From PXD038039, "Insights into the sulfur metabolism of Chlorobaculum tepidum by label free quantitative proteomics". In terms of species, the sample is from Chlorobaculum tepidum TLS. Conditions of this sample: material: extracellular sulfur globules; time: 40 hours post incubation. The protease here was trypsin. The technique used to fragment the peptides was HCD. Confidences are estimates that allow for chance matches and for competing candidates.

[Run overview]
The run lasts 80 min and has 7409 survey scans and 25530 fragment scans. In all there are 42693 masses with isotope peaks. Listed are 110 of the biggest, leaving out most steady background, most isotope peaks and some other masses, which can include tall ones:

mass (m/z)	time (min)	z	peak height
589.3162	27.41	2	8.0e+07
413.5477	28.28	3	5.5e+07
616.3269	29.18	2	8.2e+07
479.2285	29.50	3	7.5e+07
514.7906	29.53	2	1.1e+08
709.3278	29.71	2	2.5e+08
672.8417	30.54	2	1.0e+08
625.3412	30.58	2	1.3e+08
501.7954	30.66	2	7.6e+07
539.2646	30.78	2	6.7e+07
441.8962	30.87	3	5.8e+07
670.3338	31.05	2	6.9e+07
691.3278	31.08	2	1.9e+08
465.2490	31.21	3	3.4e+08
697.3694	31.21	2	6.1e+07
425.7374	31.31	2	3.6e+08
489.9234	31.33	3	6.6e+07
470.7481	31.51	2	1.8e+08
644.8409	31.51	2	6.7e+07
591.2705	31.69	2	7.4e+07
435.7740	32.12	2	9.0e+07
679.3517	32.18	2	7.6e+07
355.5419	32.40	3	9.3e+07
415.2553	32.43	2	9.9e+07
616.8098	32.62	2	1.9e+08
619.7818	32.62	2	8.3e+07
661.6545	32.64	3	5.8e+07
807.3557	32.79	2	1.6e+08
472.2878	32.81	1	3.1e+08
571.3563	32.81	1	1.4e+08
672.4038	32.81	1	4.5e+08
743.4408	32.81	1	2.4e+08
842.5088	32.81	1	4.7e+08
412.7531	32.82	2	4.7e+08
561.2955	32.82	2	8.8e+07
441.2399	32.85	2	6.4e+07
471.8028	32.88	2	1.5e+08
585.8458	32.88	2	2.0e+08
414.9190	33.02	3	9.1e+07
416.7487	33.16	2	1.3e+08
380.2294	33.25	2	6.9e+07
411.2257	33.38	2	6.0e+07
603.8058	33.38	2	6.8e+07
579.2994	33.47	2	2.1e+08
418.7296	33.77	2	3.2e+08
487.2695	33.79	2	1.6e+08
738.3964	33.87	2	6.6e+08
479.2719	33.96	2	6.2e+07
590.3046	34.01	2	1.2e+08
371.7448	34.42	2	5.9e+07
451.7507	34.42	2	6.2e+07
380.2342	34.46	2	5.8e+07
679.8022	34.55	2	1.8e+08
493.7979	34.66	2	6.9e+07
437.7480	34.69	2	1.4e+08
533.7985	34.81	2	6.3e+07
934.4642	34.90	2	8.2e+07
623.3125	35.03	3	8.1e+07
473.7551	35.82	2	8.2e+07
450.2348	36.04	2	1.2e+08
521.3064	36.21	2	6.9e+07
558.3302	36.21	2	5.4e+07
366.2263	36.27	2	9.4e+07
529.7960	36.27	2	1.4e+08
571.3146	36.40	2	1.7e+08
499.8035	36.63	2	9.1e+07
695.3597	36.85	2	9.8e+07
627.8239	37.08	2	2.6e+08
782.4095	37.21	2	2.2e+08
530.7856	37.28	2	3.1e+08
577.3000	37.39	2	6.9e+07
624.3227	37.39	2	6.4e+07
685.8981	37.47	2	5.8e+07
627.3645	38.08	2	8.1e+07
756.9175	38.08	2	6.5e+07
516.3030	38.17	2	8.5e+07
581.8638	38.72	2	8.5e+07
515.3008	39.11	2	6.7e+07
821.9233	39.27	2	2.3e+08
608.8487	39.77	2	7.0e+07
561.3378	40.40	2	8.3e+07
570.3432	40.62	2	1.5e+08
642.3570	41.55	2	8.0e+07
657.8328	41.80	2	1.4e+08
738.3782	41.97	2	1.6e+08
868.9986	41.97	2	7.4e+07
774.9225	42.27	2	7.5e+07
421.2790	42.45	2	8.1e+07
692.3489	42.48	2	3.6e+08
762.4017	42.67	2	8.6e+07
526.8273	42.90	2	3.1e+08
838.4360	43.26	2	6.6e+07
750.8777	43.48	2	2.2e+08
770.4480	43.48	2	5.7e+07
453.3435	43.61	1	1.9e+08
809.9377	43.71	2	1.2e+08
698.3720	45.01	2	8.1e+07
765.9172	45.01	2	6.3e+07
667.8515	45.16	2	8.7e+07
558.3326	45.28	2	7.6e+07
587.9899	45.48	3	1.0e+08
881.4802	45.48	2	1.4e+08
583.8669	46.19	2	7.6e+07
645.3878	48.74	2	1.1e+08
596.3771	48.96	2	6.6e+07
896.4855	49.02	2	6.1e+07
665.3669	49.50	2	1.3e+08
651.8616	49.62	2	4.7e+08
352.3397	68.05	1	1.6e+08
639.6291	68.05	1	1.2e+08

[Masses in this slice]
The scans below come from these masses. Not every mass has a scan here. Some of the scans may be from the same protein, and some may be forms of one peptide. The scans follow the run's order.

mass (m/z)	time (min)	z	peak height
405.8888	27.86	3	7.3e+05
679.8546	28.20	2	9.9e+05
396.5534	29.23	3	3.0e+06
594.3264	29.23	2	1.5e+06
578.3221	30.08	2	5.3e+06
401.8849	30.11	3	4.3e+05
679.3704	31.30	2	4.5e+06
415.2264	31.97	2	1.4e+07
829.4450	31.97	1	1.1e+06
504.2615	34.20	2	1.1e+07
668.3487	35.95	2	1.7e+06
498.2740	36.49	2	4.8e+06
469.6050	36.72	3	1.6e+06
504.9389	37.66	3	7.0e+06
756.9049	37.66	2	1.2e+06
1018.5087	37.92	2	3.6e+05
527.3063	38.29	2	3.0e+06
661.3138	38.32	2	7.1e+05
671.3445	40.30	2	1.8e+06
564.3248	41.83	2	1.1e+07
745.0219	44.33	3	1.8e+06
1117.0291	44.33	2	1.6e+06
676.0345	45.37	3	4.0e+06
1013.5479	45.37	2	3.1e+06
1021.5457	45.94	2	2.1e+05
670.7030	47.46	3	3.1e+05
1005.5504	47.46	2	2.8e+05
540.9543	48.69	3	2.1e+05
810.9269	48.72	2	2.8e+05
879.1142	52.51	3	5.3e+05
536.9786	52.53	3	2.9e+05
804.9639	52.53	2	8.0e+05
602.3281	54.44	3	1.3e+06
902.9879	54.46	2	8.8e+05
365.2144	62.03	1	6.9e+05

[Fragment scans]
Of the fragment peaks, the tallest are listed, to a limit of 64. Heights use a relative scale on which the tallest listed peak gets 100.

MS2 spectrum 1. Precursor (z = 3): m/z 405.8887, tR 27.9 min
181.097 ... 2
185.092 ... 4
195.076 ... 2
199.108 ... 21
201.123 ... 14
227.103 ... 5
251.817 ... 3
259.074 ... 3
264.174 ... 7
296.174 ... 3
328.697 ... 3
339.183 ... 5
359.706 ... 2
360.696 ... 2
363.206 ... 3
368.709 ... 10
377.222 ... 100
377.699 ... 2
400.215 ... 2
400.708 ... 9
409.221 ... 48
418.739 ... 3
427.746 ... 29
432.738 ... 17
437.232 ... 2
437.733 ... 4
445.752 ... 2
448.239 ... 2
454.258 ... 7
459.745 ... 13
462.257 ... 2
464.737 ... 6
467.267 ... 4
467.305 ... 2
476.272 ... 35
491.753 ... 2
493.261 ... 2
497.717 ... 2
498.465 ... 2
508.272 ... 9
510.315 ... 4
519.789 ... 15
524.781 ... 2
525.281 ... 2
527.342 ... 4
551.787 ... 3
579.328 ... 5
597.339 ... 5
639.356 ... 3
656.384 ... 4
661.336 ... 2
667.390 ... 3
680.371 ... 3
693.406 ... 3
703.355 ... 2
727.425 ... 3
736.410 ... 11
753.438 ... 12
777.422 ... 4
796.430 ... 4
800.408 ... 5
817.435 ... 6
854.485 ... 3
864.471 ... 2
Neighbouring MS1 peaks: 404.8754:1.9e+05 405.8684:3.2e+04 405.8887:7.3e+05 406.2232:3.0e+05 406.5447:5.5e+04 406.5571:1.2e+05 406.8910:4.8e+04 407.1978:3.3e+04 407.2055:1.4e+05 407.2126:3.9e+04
Suggested sequence: LSPTPEM[Oxidation]IRR - 99%
Peak annotations:
- y6-CH4SO 2+, 377.22
- y6 2+, 409.22
- y8-CH4SO 2+, 476.27
- y7-CH4SO 2+, 427.75
- y9-CH4SO 2+, 519.79
- b2, 201.12
- y7 2+, 459.75
- y6-CH4SO, 753.44
- y6-NH3 2+, 400.71
- y8 2+, 508.27
- y4-CH4SO 2+, 264.17
- y6, 817.44
- y6-NH3, 800.41
- y8 3+, 339.18
- y5-CH4SO, 656.38
- y4-CH4SO, 527.34
- y4 2+, 296.17
- y9 2+, 551.79
- y5-CH4SO 2+, 328.70
- y7-CH4SO, 854.49
- y5 2+, 360.70
- prec-NH3 3+, 400.22
- y5-NH3, 703.36

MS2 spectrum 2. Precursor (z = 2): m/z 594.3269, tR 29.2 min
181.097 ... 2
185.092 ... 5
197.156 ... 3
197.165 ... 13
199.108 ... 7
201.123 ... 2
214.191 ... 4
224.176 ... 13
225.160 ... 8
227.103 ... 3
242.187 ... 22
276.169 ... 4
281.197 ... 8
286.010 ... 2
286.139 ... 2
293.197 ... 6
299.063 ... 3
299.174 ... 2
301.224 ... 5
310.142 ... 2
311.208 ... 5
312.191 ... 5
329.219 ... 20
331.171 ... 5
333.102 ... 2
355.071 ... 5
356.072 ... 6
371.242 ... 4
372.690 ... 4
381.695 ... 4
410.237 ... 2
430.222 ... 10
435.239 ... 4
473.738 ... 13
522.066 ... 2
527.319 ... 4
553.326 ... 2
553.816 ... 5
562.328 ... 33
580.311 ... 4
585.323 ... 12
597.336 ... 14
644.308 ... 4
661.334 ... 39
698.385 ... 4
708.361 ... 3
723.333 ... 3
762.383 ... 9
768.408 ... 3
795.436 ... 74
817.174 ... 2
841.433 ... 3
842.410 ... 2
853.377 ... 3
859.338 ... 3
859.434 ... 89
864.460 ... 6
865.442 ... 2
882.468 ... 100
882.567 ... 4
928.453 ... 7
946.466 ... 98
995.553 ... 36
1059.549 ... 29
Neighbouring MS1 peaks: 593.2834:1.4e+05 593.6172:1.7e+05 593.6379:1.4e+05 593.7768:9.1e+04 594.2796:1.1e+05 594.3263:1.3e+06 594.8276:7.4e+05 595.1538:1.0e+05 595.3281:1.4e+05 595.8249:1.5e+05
Suggested sequence: KLSPTPEM[Oxidation]IR - 99%
Peak annotations:
- y8-CH4SO, 882.47
- y8, 946.47
- y7, 859.43
- y7-CH4SO, 795.44
- y5, 661.33
- y9-CH4SO, 995.55
- prec-CH4SO 2+, 562.33
- y9, 1059.55
- b2, 242.19
- b3, 329.22
- y5-CH4SO, 597.34
- b2-H2O, 224.18
- y8 2+, 473.74
- prec-H2O 2+, 585.32
- y7 2+, 430.22
- y6, 762.38
- b2-NH3, 225.16
- y8-H2O, 928.45
- int PT, 199.11
- a3, 301.22
- b3-H2O, 311.21
- y5 2+, 331.17
- int SP, 185.09
- b3-NH3, 312.19
- y6 2+, 381.70
- y5-NH3, 644.31
- b5, 527.32
- y3, 435.24
- y6-H2O 2+, 372.69
- y6-CH4SO, 698.39
- y3-CH4SO, 371.24
- a2, 214.19
- int PE, 227.10
- y5-CH4SO 2+, 299.17
- y7-NH3, 842.41
- int SPT, 286.14
- int LS, 201.12
- int PT-H2O, 181.10

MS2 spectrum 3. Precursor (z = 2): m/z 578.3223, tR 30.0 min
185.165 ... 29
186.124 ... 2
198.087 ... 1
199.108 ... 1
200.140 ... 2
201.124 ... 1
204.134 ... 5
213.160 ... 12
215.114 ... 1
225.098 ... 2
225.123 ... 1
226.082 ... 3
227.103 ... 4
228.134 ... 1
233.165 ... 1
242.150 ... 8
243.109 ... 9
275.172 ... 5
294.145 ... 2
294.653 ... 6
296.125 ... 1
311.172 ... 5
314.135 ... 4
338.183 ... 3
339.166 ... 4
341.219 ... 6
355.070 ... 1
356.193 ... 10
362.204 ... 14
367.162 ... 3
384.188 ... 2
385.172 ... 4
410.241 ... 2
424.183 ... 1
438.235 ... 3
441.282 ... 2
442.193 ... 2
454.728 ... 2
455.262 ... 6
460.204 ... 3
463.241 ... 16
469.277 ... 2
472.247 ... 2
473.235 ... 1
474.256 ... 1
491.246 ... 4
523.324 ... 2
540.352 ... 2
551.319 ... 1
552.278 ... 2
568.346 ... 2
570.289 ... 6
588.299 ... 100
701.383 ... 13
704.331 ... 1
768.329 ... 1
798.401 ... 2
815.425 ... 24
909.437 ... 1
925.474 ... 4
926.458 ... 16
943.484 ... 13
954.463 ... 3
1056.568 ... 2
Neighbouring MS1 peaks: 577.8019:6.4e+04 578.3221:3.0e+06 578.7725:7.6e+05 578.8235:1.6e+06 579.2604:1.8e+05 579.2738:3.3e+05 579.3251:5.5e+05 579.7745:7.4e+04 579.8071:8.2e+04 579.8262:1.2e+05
Suggested sequence: VLQNIPESAGK - 99%
Peak annotations:
- y6, 588.30
- a2, 185.17
- y8, 815.43
- y9-NH3, 926.46
- y9-H2O 2+, 463.24
- y4, 362.20
- y7, 701.38
- y9, 943.48
- b2, 213.16
- int LQN, 356.19
- int QN, 243.11
- int LQ, 242.15
- y6-H2O, 570.29
- b4, 455.26
- y6 2+, 294.65
- b3, 341.22
- y2, 204.13
- y3, 275.17
- int PE, 227.10
- y9-H2O, 925.47
- int PESA, 385.17
- y5, 491.25
- int PES, 314.14
- b4-NH3, 438.24
- b5, 568.35
- y10, 1056.57
- int PESAG, 442.19
- y8-NH3, 798.40
- y2-H2O, 186.12
- y9 2+, 472.25
- int LQNI, 469.28
- a5, 540.35
- int NI-CO, 200.14
- int QN-CO, 215.11
- int PE-CO, 199.11
- int PES-H2O, 296.13
- b5-NH3, 551.32
- int NI, 228.13
- y5-H2O, 473.24

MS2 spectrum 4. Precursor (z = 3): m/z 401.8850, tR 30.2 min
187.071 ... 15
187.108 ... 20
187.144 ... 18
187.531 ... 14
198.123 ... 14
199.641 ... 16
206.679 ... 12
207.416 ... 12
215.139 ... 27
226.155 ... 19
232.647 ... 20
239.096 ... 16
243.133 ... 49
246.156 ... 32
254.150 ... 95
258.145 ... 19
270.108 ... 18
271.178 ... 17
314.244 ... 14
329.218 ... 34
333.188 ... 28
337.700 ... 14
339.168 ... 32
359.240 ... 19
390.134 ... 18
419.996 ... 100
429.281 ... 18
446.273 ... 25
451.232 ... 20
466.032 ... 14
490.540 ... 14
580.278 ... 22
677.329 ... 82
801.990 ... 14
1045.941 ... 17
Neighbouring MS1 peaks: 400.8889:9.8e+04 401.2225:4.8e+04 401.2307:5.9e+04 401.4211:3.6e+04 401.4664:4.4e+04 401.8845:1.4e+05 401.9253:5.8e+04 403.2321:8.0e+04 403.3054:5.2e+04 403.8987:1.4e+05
Suggested sequence: KLSPTPEM[Dioxidation]IR - 40%
Peak annotations:
- y5, 677.33
- b3, 329.22
- y5 2+, 339.17
- y4, 580.28
- y3, 451.23
- int PEM[Dioxidation], 390.13
- y2-NH3, 271.18

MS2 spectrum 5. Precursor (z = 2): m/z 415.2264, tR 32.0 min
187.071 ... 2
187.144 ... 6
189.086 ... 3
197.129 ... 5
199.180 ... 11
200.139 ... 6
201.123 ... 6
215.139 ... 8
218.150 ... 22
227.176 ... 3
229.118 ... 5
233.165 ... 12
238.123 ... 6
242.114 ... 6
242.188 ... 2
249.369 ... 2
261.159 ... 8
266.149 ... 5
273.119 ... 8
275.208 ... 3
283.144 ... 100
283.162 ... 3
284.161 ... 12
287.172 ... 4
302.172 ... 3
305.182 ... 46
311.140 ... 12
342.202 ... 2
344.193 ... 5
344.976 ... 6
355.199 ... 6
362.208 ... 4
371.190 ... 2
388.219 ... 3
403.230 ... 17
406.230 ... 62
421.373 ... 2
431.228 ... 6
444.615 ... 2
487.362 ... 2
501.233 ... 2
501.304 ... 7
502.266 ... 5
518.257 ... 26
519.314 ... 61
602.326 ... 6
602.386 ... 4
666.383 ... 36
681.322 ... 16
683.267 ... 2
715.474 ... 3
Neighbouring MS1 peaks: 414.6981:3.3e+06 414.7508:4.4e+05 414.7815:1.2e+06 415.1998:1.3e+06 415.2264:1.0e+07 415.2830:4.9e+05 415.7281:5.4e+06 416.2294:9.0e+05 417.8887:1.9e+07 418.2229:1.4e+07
Suggested sequence: YFITSAK - 99%
Peak annotations:
- a2, 283.14
- y4, 406.23
- y5, 519.31
- y3, 305.18
- y6, 666.38
- y2, 218.15
- int FI-CO, 233.17
- int ITS-H2O, 284.16
- b2, 311.14
- int FI, 261.16
- int IT, 215.14
- y5-H2O, 501.30
- y2-NH3, 201.12
- y2-H2O, 200.14
- int IT-CO, 187.14
- int IT-H2O, 197.13
- y3-H2O, 287.17
- int FIT, 362.21
- y4-H2O, 388.22
- int ITS, 302.17
- int TS, 189.09

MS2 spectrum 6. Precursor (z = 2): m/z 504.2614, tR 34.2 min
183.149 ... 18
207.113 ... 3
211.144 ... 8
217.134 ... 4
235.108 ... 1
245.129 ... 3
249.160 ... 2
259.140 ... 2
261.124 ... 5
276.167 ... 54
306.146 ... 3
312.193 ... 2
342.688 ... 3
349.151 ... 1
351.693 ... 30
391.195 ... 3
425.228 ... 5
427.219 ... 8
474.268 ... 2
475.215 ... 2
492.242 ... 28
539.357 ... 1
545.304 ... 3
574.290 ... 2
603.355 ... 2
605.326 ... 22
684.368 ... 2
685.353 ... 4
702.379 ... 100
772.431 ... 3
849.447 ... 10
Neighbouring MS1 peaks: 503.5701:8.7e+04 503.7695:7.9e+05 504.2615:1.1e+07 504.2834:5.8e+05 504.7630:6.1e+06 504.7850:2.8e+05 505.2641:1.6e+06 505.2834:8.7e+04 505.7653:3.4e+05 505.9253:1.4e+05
Suggested sequence: SAFPITDTR - 99%
Peak annotations:
- y6, 702.38
- y2, 276.17
- y6 2+, 351.69
- y4, 492.24
- y5, 605.33
- int PI-CO, 183.15
- y7, 849.45
- int PI, 211.14
- int PITD, 427.22
- y7 2+, 425.23
- y6-NH3, 685.35
- int FP-CO, 217.13
- b3, 306.15
- y6-H2O 2+, 342.69
- y3, 391.20
- int FP, 245.13
- y2-NH3, 259.14
- y6-H2O, 684.37
- int PIT, 312.19
- y4-NH3, 475.22
Further peaks fit a co-eluting peptide: AYNLAIGER [z=2] - b2 235.11, b3 349.15, y4 474.27, y5 545.30, y7 772.43

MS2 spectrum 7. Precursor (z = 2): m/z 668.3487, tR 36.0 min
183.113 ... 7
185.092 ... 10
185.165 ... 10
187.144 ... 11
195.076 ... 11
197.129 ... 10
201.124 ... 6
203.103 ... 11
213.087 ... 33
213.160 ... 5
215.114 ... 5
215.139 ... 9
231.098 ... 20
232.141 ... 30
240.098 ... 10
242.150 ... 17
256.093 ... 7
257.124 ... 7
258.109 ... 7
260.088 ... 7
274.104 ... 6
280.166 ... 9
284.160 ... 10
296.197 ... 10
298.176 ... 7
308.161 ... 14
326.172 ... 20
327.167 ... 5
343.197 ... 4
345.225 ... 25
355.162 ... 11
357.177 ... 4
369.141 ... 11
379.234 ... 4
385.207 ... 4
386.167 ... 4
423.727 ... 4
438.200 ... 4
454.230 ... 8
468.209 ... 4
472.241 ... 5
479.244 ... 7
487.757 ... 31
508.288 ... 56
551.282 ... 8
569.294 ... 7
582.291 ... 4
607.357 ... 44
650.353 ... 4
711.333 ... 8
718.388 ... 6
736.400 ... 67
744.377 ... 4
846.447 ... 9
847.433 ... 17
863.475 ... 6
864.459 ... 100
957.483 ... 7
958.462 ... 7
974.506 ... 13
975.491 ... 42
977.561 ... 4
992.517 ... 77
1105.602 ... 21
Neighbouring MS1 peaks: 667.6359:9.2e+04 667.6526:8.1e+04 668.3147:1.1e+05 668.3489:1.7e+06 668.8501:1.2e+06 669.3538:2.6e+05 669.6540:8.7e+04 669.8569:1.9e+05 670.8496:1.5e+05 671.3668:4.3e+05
Suggested sequence: ETIQQEVYLGR - 99%
Peak annotations:
- y7, 864.46
- y8, 992.52
- y6, 736.40
- y4, 508.29
- y5, 607.36
- y8-NH3, 975.49
- b2-H2O, 213.09
- y8-H2O 2+, 487.76
- y2, 232.14
- y3, 345.23
- y9, 1105.60
- b2, 231.10
- b3-H2O, 326.17
- int IQ, 242.15
- y7-NH3, 847.43
- y8-H2O, 974.51
- a2, 203.10
- int TI-CO, 187.14
- int QE-H2O, 240.10
- int TI-H2O, 197.13
- int TI, 215.14
- y7-H2O, 846.45
- b4-H2O, 454.23
- b6-H2O, 711.33
- int QQ, 257.12
- int QE, 258.11
- y6-H2O, 718.39
- y2-NH3, 215.11
- b4, 472.24
- int TIQ, 343.20
- b5-H2O, 582.29
- y7-H2O 2+, 423.73
- int QQE, 386.17
- int QEV, 357.18

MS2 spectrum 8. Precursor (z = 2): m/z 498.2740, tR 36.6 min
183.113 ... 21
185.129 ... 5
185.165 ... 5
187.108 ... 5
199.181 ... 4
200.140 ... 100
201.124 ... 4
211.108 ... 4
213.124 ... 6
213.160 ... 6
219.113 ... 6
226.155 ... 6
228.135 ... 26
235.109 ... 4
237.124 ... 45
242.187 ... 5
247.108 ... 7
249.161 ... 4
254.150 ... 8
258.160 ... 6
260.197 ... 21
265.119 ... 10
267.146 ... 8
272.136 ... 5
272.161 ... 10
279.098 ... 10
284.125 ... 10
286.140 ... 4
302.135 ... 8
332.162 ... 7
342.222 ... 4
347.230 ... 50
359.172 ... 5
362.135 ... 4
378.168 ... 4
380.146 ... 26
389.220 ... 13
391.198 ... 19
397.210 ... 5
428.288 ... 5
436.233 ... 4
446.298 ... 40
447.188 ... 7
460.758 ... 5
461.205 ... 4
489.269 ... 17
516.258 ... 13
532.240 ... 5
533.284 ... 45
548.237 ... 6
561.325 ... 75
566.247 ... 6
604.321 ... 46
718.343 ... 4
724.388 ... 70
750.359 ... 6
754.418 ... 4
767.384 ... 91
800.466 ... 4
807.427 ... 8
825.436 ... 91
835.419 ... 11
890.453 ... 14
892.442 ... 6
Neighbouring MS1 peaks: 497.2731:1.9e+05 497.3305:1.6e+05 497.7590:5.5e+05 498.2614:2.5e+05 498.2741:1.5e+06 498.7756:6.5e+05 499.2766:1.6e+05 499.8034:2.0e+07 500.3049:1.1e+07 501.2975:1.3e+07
Suggested sequence: GLTYDVSLK - 99%
Peak annotations:
- y7, 825.44
- y5, 561.33
- y6, 724.39
- y3, 347.23
- y4, 446.30
- int TYD, 380.15
- y2, 260.20
- prec-H2O 2+, 489.27
- b3, 272.16
- int DVS-H2O, 284.13
- b3-H2O, 254.15
- y7-H2O, 807.43
- int DVS, 302.14
- y4-H2O, 428.29
- y8-H2O 2+, 460.76
- b5-H2O, 532.24
- y2-H2O, 242.19
- int YDV, 378.17
- int TYD-H2O, 362.14
- b7-H2O, 718.34

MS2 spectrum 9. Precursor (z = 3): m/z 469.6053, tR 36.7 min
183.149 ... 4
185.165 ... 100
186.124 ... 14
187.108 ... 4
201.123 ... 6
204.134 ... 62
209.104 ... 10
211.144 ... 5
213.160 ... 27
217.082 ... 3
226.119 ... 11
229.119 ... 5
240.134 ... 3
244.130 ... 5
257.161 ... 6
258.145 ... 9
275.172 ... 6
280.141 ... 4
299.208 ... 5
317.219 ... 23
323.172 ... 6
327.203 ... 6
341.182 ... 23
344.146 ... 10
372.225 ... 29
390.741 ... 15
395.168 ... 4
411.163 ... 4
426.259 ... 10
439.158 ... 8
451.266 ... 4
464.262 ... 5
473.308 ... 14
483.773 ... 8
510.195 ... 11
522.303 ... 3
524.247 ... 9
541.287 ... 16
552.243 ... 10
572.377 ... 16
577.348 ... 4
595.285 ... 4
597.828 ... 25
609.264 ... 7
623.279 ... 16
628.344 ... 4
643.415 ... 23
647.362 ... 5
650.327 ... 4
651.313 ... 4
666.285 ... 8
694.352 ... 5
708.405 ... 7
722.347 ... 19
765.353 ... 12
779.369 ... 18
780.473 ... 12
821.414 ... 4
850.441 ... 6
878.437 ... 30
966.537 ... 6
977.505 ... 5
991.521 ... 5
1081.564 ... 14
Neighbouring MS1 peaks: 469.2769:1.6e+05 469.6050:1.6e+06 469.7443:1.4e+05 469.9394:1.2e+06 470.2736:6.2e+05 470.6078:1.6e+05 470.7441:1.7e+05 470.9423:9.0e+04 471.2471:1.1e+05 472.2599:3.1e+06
Suggested sequence: IVIDDAHAVGVIGK - 99%
Peak annotations:
- a2, 185.17
- y2, 204.13
- b2, 213.16
- y12 2+, 597.83
- y3, 317.22
- y7, 643.42
- y11 2+, 541.29
- y6, 572.38
- y8 2+, 390.74
- y11, 1081.56
- y5, 473.31
- y2-H2O, 186.12
- y8, 780.47
- int IDD, 344.15
- int AH, 209.10
- y9 2+, 426.26
- y10 2+, 483.77
- int DDAH, 439.16
- int AVGV, 327.20
- int ID-CO, 201.12
- y10, 966.54
- int ID, 229.12
- y3-H2O, 299.21
- b10, 991.52
- y13 2+, 647.36
- int AHA, 280.14
- y2-NH3, 187.11
- int DAHA, 395.17

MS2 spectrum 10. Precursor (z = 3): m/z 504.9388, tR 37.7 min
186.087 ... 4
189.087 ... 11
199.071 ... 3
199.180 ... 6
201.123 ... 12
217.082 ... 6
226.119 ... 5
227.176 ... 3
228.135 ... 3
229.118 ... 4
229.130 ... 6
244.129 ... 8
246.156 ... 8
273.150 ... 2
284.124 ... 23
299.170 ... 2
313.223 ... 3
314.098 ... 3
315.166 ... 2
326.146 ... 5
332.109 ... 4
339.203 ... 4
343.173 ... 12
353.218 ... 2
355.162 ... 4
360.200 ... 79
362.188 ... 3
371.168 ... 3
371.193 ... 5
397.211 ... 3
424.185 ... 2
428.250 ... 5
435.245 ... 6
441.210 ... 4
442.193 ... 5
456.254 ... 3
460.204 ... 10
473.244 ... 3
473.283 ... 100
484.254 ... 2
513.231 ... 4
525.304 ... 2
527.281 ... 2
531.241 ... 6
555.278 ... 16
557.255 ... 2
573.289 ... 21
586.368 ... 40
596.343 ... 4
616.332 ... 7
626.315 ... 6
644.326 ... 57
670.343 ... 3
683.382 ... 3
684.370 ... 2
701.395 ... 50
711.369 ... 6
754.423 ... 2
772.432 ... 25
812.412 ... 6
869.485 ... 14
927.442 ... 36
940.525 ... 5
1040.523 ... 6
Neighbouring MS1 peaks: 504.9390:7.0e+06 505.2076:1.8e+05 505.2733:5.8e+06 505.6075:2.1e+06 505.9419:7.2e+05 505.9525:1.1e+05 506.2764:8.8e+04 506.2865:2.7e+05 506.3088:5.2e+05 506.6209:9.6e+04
Suggested sequence: DTDKIAPADLINAR - 99%
Peak annotations:
- y4, 473.28
- y3, 360.20
- b6, 644.33
- y6, 701.40
- y5, 586.37
- b9, 927.44
- y7, 772.43
- int PAD, 284.12
- b5, 573.29
- b5-H2O, 555.28
- y8, 869.49
- y3-NH3, 343.17
- int DL-CO, 201.12
- a2, 189.09
- b4, 460.20
- int DK, 244.13
- y2, 246.16
- a6, 616.33
- y8 2+, 435.25
- b6-H2O, 626.32
- b2, 217.08
- int LI-CO, 199.18
- b8, 812.41
- b10, 1040.52
- y2-NH3, 229.13
- b4-H2O, 442.19
- int DKIA, 428.25
- b7 2+, 371.19
- y9, 940.53
- int APAD, 355.16
- int DL, 229.12
- b3, 332.11
- int NA, 186.09
- int LI, 227.18
- b2-H2O, 199.07
- int IN, 228.14
- b7-H2O 2+, 362.19
- b3-H2O, 314.10
- y6-H2O, 683.38
- y4-NH3, 456.25
- int PADL, 397.21
- int KIA, 313.22
- int INA, 299.17
- int IAPA, 353.22
- y7-H2O, 754.42
- y6-NH3, 684.37

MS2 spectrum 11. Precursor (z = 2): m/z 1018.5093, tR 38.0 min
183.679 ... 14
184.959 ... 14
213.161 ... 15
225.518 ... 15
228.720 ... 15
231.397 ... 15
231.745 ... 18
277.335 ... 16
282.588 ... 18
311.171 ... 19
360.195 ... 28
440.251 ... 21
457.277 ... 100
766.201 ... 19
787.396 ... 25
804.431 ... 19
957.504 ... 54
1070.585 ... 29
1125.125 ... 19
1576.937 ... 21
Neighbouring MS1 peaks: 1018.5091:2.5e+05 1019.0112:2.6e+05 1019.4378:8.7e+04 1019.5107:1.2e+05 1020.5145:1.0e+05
Suggested sequence: LVM[Oxidation]AGSNNYLGLTNDPNVK - 90%
Peak annotations:
- y4, 457.28
- y9, 957.50
- y10, 1070.59
- b3, 360.20
- y7, 787.40
- y4-NH3, 440.25
- int PNV, 311.17
- b2, 213.16

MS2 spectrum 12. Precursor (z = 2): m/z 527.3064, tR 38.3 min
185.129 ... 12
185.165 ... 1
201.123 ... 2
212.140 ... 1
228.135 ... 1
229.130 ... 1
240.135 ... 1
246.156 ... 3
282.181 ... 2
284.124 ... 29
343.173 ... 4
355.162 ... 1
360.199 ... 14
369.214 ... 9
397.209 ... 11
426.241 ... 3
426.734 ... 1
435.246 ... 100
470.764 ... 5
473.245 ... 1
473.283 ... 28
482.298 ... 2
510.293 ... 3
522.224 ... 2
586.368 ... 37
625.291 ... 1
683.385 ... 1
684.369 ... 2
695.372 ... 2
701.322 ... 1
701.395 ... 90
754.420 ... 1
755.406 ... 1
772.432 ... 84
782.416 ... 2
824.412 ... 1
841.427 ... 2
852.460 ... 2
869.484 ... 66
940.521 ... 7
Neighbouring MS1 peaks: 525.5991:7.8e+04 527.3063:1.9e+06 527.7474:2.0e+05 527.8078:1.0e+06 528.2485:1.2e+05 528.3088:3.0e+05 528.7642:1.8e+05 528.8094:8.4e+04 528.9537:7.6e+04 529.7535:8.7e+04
Relative to scan 10, the neutral mass is about 459.20 Da lighter. Recurring here: scan 10's y3, y4, y5, y6, y7, y8, y8 2+ and y9. Moved by the same mass: scan 10's b6 to 185.13 (b2 here).
Suggested sequence: IAPADLINAR - 99%
Peak annotations:
- y8 2+, 435.25
- y6, 701.40
- y7, 772.43
- y8, 869.48
- y5, 586.37
- int PAD, 284.12
- y4, 473.28
- y3, 360.20
- b2, 185.13
- int PADL, 397.21
- y9, 940.52
- y9 2+, 470.76
- y3-NH3, 343.17
- y2, 246.16
- y8-H2O 2+, 426.24
- int PADLI, 510.29
- y6-NH3, 684.37
- b3, 282.18
- y8-NH3, 852.46
- int APAD, 355.16
- y6-H2O, 683.39
- y7-H2O, 754.42
- y2-NH3, 229.13
- y8-NH3 2+, 426.73
- int IN, 228.14
- y7-NH3, 755.41
- int APA, 240.14

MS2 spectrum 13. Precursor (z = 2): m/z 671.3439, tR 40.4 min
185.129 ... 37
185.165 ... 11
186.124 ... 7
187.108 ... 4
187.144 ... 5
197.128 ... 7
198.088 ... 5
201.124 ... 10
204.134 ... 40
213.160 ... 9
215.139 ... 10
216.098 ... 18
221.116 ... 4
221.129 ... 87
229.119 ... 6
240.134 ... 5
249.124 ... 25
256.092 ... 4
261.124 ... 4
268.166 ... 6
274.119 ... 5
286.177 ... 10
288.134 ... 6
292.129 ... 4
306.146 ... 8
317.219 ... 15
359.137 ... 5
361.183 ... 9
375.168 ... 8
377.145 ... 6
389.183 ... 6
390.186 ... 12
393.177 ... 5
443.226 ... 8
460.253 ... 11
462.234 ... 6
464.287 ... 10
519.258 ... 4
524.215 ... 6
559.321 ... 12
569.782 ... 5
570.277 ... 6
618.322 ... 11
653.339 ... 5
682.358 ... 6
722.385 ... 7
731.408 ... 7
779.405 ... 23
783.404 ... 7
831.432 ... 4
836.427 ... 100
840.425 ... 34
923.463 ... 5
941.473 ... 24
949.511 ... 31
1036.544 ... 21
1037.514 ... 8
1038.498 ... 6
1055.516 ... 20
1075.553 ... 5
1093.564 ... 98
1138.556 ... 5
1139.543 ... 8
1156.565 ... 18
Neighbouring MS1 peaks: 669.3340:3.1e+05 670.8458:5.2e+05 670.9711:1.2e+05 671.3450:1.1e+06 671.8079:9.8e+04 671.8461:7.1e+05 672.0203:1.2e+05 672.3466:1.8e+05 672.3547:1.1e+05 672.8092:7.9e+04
Suggested sequence: TFGSLGGYVVGER - 99%
Peak annotations:
- y8, 836.43
- y11, 1093.56
- a2, 221.13
- y9, 949.51
- b2, 249.12
- y7, 779.41
- y10, 1036.54
- y5, 559.32
- y4, 460.25
- int SL, 201.12
- y3, 361.18
- y4-NH3, 443.23
- b3, 306.15
- b4-H2O, 375.17
- y6, 722.39
- b3-H2O, 288.13
- int FGS-H2O, 274.12
- y11-H2O, 1075.55
- b4, 393.18
- int FGS, 292.13

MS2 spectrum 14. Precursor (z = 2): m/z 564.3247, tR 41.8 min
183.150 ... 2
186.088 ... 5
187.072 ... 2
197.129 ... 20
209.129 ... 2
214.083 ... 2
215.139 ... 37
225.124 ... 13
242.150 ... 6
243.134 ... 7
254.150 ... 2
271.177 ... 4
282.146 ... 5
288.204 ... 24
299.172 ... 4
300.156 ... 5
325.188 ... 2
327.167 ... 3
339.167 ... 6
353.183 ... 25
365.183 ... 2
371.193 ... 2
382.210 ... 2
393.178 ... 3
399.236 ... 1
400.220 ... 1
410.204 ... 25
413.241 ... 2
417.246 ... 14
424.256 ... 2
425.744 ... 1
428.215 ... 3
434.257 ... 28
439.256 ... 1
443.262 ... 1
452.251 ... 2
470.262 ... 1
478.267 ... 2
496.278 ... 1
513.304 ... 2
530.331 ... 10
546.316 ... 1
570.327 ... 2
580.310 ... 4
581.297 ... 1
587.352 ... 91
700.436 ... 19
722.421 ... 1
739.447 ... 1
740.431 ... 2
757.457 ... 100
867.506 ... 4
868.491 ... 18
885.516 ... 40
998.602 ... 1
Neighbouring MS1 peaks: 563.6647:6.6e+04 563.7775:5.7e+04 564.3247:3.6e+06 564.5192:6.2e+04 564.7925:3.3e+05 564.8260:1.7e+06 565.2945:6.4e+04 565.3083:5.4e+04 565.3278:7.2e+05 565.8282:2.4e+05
Suggested sequence: ELQGLGLEIR - 99%
Peak annotations:
- y7, 757.46
- y5, 587.35
- y8, 885.52
- a2, 215.14
- y8-H2O 2+, 434.26
- b4-H2O, 410.20
- b3-H2O, 353.18
- y2, 288.20
- y6, 700.44
- y8-NH3, 868.49
- y3, 417.25
- b2-H2O, 225.12
- y4, 530.33
- b2, 243.13
- int LQ, 242.15
- int GLE-H2O, 282.15
- int GLE, 300.16
- int QG, 186.09
- y8-H2O, 867.51
- y2-NH3, 271.18
- int LQG, 299.17
- b6-H2O, 580.31
- b4, 428.22
- b3, 371.19
- y7-NH3, 740.43
- int LGLE, 413.24
- y5-NH3, 570.33
- y4-NH3, 513.30
- y3-NH3, 400.22
- y9, 998.60
- y7-H2O, 739.45
- b6-NH3, 581.30
- y8 2+, 443.26
- y3-H2O, 399.24

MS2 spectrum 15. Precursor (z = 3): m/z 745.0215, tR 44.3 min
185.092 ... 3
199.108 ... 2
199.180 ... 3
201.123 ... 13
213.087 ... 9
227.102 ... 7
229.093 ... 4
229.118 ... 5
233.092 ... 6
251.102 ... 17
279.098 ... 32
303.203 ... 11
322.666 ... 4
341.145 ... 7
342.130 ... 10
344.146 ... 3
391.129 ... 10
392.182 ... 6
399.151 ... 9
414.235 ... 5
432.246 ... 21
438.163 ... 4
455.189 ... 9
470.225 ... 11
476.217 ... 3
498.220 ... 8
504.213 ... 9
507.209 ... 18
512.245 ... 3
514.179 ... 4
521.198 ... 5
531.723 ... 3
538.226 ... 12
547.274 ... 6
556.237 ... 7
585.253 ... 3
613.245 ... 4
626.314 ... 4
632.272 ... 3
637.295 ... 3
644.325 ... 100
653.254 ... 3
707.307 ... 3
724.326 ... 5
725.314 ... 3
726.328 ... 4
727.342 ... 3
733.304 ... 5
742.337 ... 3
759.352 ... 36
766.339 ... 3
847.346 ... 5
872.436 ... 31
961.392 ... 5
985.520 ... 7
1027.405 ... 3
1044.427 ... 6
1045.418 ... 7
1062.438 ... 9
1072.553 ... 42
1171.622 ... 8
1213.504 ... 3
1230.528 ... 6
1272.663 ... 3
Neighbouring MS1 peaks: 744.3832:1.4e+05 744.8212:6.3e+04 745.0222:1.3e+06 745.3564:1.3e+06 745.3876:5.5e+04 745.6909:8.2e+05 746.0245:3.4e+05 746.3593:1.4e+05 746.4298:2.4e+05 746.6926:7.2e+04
Suggested sequence: YDLDPENNTVSLLDPDEGVK - 99%
Peak annotations:
- y6, 644.33
- y10, 1072.55
- y7, 759.35
- b2, 279.10
- y8, 872.44
- y4, 432.25
- b4, 507.21
- a2, 251.10
- int TV, 201.12
- y3, 303.20
- int DPE, 342.13
- int DP, 213.09
- int PENN, 455.19
- int PDEG, 399.15
- b9, 1062.44
- y11, 1171.62
- int PDEGV, 498.22
- b9-NH3, 1045.42
- y9, 985.52
- int PE, 227.10
- int PEN, 341.15
- int PENNT, 556.24
- b3, 392.18
- b9-H2O, 1044.43
- b11-H2O, 1230.53
- y5, 547.27
- int DL, 229.12
- b7, 847.35
- y4-H2O, 414.24
- b6, 733.30
- b8, 961.39
- y6-H2O, 626.31
- int NN, 229.09
- y6 2+, 322.67
- int DP-CO, 185.09
- int DLD, 344.15
- y12, 1272.66
- int PE-CO, 199.11

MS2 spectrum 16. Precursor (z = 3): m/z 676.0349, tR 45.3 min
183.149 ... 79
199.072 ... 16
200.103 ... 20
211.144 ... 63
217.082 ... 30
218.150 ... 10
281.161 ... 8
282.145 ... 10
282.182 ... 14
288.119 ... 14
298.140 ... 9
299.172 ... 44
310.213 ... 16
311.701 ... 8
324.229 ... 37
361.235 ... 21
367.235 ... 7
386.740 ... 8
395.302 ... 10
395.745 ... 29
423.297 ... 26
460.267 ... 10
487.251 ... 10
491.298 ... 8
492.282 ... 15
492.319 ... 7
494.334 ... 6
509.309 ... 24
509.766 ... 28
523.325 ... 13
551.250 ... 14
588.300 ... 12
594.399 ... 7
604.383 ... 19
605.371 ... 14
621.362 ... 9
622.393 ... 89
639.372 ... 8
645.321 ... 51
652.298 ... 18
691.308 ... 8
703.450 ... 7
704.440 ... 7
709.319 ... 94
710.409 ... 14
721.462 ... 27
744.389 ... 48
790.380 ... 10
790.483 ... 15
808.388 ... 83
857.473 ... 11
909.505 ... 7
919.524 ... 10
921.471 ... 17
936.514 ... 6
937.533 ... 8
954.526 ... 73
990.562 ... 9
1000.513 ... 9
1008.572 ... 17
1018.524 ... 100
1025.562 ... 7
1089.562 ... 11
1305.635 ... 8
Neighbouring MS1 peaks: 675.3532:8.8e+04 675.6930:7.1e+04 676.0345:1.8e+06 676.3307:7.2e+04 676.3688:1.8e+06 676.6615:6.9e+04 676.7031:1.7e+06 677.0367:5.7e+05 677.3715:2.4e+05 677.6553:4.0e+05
Suggested sequence: QAVPLLVSEAPIVGTGM[Oxidation]EAK - 99%
Peak annotations:
- y10, 1018.52
- y7, 709.32
- b6, 622.39
- y8, 808.39
- int PL-CO, 183.15
- y10-CH4SO, 954.53
- int PL, 211.14
- y7-CH4SO, 645.32
- y8-CH4SO, 744.39
- b3, 299.17
- int PLL, 324.23
- int SE, 217.08
- y10 2+, 509.77
- b7, 721.46
- int VPLL, 423.30
- b5, 509.31
- b2, 200.10
- b6-H2O, 604.38
- y6, 652.30
- b10, 1008.57
- y9, 921.47
- int SE-H2O, 199.07
- int VPL, 310.21
- b5-NH3, 492.28
- b8-H2O, 790.48
- int API, 282.18
- y5, 551.25
- b6-NH3, 605.37
- int SEA, 288.12
- y6-CH4SO, 588.30
- y11, 1089.56
- y9-CH4SO, 857.47
- b9-H2O, 919.52
- y2, 218.15
- y8-H2O, 790.38
- b3-NH3, 282.15
- y5-CH4SO, 487.25
- b10-H2O, 990.56
- y10-H2O, 1000.51
- int EAP, 298.14
- b5-H2O, 491.30
- y13, 1305.64
- int PLLVSE, 639.37
- y7-H2O, 691.31
- b9, 937.53
- b3-H2O, 281.16
- b7-H2O, 703.45
- b7-NH3, 704.44
- y11-CH4SO, 1025.56
- int PIVG, 367.24
- a6, 594.40

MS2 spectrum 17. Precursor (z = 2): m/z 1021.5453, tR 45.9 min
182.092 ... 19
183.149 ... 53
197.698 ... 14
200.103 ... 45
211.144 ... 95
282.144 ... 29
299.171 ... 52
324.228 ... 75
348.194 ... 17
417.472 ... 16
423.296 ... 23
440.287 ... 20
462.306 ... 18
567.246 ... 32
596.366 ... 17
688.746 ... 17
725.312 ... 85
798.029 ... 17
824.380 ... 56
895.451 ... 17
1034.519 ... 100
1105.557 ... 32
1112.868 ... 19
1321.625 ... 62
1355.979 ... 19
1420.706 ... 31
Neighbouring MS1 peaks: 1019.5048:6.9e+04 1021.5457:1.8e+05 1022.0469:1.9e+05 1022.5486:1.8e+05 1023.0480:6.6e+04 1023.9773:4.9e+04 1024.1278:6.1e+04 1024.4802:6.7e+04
Suggested sequence: QAVPLLVSEAPIVGTGM[Dioxidation]EAK - 40%
Peak annotations:
- y10, 1034.52
- int PL, 211.14
- y7, 725.31
- int PLL, 324.23
- y13, 1321.63
- y8, 824.38
- int PL-CO, 183.15
- b3, 299.17
- b2, 200.10
- y5, 567.25
- y11, 1105.56
- y14, 1420.71
- b3-NH3, 282.14
- int VPLL, 423.30
- b2-H2O, 182.09

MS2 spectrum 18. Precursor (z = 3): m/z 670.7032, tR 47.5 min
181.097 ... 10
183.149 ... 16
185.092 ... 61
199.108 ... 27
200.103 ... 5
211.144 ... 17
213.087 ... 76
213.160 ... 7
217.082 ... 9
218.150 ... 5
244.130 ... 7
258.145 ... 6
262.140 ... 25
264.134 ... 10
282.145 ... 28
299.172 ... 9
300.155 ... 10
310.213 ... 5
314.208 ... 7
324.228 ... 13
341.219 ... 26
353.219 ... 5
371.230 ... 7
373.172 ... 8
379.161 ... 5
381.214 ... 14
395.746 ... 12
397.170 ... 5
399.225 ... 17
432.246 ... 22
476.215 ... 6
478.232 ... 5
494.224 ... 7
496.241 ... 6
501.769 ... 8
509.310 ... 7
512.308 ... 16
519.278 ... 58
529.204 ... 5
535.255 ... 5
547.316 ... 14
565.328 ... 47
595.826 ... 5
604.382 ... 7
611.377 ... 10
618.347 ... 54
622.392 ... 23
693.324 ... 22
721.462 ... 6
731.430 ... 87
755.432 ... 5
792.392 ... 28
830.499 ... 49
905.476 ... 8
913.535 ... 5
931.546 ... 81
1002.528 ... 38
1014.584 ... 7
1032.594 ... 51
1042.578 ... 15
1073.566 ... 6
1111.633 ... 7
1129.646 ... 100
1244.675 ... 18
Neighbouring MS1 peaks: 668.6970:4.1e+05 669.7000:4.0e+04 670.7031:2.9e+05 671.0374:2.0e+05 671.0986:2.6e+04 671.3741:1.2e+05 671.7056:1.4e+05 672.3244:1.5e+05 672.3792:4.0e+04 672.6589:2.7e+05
Against scan 16, the neutral mass is about 16.00 Da lighter. The peaks in common include that scan's b2, b3, b5, b6, b7 and y2. Shifted by that mass: that scan's y5 to 535.26, y7 to 693.32, y8 to 792.39, y9 to 905.48, y10 to 1002.53.
Suggested sequence: QAVPLLVSEAPIVGTGMEAK - 99%
Peak annotations:
- y10, 1002.53
- b3-NH3, 282.15
- y8, 792.39
- b6, 622.39
- y7, 693.32
- b3, 299.17
- y9, 905.48
- y10 2+, 501.77
- b6-H2O, 604.38
- b5, 509.31
- b7, 721.46
- y11, 1073.57
- y4, 478.23
- b2, 200.10
- y2, 218.15
- y5, 535.26

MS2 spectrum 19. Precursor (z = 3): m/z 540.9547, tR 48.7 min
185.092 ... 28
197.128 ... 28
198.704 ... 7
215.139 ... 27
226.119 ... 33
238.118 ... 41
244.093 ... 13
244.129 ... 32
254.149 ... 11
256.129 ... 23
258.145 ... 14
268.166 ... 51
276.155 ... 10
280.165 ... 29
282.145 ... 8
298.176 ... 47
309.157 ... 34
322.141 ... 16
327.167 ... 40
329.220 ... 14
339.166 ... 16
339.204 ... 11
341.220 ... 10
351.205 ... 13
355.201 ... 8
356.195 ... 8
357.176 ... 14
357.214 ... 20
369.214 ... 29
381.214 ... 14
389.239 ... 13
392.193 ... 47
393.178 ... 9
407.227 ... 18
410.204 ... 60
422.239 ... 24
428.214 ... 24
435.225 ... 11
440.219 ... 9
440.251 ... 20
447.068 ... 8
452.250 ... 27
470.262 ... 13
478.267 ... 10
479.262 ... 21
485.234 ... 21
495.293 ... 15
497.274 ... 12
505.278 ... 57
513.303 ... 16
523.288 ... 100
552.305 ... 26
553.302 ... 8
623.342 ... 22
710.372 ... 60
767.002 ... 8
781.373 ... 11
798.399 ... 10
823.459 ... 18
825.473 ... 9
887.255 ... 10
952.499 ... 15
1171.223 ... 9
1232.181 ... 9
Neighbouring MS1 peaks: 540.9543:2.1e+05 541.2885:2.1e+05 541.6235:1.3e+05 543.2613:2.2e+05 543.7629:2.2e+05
Suggested sequence: LQNELAELSAYLEK - 99%
Peak annotations:
- y6, 710.37
- y4, 552.31
- y5, 623.34
- b4, 485.23
- y7, 823.46
- b3-NH3, 339.17
- y8, 952.50
- y2-H2O, 258.15
- y3, 389.24
- b7-NH3, 781.37
- y2, 276.16
- b7, 798.40
- b3, 356.20

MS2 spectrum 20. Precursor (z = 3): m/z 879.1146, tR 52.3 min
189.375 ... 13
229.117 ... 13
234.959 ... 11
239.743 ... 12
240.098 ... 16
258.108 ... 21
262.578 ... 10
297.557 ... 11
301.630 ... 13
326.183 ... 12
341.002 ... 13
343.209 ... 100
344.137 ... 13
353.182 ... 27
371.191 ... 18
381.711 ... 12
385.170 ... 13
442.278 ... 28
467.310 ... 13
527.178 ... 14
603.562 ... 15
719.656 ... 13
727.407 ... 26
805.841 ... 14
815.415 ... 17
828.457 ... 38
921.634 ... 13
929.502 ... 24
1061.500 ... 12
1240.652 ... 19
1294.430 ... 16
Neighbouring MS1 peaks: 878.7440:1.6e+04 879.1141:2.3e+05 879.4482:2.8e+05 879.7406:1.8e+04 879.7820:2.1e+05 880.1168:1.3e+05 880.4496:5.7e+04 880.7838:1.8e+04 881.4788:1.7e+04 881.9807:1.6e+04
Suggested sequence: EQLLGQYLASDIIDM[Oxidation]TTGEVVPAR - 90%
Peak annotations:
- y3, 343.21
- y8, 828.46
- y4, 442.28
- b3-H2O, 353.18
- y7, 727.41
- y9, 929.50
- b2, 258.11
- y12-CH4SO, 1240.65
- b3, 371.19
- b2-H2O, 240.10
- int DI, 229.12
- y3-NH3, 326.18

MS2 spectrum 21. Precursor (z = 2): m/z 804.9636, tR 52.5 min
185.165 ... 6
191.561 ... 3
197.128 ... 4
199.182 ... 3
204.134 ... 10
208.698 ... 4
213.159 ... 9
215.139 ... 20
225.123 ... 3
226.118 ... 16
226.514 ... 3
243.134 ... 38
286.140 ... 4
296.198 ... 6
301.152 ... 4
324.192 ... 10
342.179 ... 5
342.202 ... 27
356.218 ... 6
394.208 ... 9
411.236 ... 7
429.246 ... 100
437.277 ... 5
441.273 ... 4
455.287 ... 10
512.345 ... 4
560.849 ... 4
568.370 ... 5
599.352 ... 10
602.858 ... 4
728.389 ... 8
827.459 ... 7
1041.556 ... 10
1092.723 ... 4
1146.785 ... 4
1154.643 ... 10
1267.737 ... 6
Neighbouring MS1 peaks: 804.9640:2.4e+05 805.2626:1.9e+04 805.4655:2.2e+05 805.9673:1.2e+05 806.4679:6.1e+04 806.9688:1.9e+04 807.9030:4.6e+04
Suggested sequence: ELVLLDVVEGIPQGK - 99%
Peak annotations:
- y4, 429.25
- b2, 243.13
- b3, 342.20
- a2, 215.14
- int PQ, 226.12
- y2, 204.13
- y11, 1154.64
- y10, 1041.56
- b3-H2O, 324.19
- y6, 599.35
- b4, 455.29
- int LV, 213.16
- y7, 728.39
- y4-H2O, 411.24
- y8, 827.46
- y12, 1267.74
- int LV-CO, 185.17
- b4-H2O, 437.28
- b5, 568.37
- int VLLD, 441.27
- int VEG, 286.14
- b2-H2O, 225.12

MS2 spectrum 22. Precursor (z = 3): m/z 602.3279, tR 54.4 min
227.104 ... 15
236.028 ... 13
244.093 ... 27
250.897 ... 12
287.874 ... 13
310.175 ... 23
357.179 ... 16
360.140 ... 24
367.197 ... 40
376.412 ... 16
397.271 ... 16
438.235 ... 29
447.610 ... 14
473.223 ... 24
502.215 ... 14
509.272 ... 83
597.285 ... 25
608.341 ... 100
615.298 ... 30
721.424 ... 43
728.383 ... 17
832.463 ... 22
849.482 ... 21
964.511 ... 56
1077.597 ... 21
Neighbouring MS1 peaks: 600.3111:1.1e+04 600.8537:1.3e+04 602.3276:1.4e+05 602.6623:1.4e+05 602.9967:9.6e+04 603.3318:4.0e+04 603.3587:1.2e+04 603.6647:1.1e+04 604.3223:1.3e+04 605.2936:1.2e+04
Suggested sequence: AAITEEIIDQIVAAGYK - 99%
Peak annotations:
- y6, 608.34
- y5, 509.27
- y9, 964.51
- y7, 721.42
- y3, 367.20
- b6, 615.30
- y4, 438.24
- int DQ, 244.09
- b6-H2O, 597.29
- int ITEE, 473.22
- int TEE, 360.14
- y2, 310.18
- y8-NH3, 832.46
- y10, 1077.60
- y8, 849.48
- b7, 728.38
- int IDQ, 357.18

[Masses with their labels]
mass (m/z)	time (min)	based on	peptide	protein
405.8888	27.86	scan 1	LSPTPEM[Oxidation]IRR	pscD
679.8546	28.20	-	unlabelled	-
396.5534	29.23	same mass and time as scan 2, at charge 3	KLSPTPEM[Oxidation]IR	pscD
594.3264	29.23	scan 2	KLSPTPEM[Oxidation]IR	pscD
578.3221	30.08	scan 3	VLQNIPESAGK	bioF-1
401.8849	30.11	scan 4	KLSPTPEM[Dioxidation]IR (only a guess)	pscD, if the peptide is right
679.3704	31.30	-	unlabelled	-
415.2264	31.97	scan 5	YFITSAK	pscD
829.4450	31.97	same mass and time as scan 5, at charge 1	YFITSAK	pscD
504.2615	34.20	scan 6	SAFPITDTR	rpoB
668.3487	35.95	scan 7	ETIQQEVYLGR	rpoB
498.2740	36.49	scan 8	GLTYDVSLK	rpoB
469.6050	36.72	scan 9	IVIDDAHAVGVIGK	bioF-1
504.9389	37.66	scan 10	DTDKIAPADLINAR	rpoB
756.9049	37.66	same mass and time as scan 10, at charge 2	DTDKIAPADLINAR	rpoB
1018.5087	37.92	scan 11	LVM[Oxidation]AGSNNYLGLTNDPNVK	bioF-1
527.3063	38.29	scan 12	IAPADLINAR	rpoB
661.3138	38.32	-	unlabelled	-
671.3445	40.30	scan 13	TFGSLGGYVVGER	bioF-1
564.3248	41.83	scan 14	ELQGLGLEIR	rpoB
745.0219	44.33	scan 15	YDLDPENNTVSLLDPDEGVK	rpoB
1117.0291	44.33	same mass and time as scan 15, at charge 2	YDLDPENNTVSLLDPDEGVK	rpoB
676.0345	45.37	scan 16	QAVPLLVSEAPIVGTGM[Oxidation]EAK	rpoB
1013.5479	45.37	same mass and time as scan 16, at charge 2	QAVPLLVSEAPIVGTGM[Oxidation]EAK	rpoB
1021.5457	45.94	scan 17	QAVPLLVSEAPIVGTGM[Dioxidation]EAK (only a guess)	rpoB, if the peptide is right
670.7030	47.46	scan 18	QAVPLLVSEAPIVGTGMEAK	rpoB
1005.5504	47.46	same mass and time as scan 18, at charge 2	QAVPLLVSEAPIVGTGMEAK	rpoB
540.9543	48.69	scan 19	LQNELAELSAYLEK	rpoB
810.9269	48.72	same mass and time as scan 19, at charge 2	LQNELAELSAYLEK	rpoB
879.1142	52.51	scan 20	EQLLGQYLASDIIDM[Oxidation]TTGEVVPAR	rpoB
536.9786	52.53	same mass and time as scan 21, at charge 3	ELVLLDVVEGIPQGK	mdh
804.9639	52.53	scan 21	ELVLLDVVEGIPQGK	mdh
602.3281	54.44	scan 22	AAITEEIIDQIVAAGYK	rpoB
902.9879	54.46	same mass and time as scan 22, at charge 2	AAITEEIIDQIVAAGYK	rpoB
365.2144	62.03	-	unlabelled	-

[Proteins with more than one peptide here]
- Scans 1, 2 and 5: 3 peptides of P840 reaction center 17 kDa protein (pscD, Q8KEP5). These scans cover residues 34-40 and 59-69 of its 143 residues. Scan 4 may belong here too.
- Scans 3, 9, 11 and 13: 4 peptides of 8-amino-7-oxononanoate synthase (bioF-1, Q8KB43). These scans cover residues 59-77, 182-192, 223-236 and 261-273 of its 412 residues.
- Scans 6, 7, 8, 10, 12, 14, 15, 16, 18, 19, 20 and 22: 11 peptides of DNA-directed RNA polymerase subunit beta (rpoB, Q8KG15). These scans cover residues 58-66, 92-100, 118-128, 240-280, 361-374, 471-484, 676-695, 724-743 and 1288-1297 of its 1303 residues. Scan 17 may belong here too.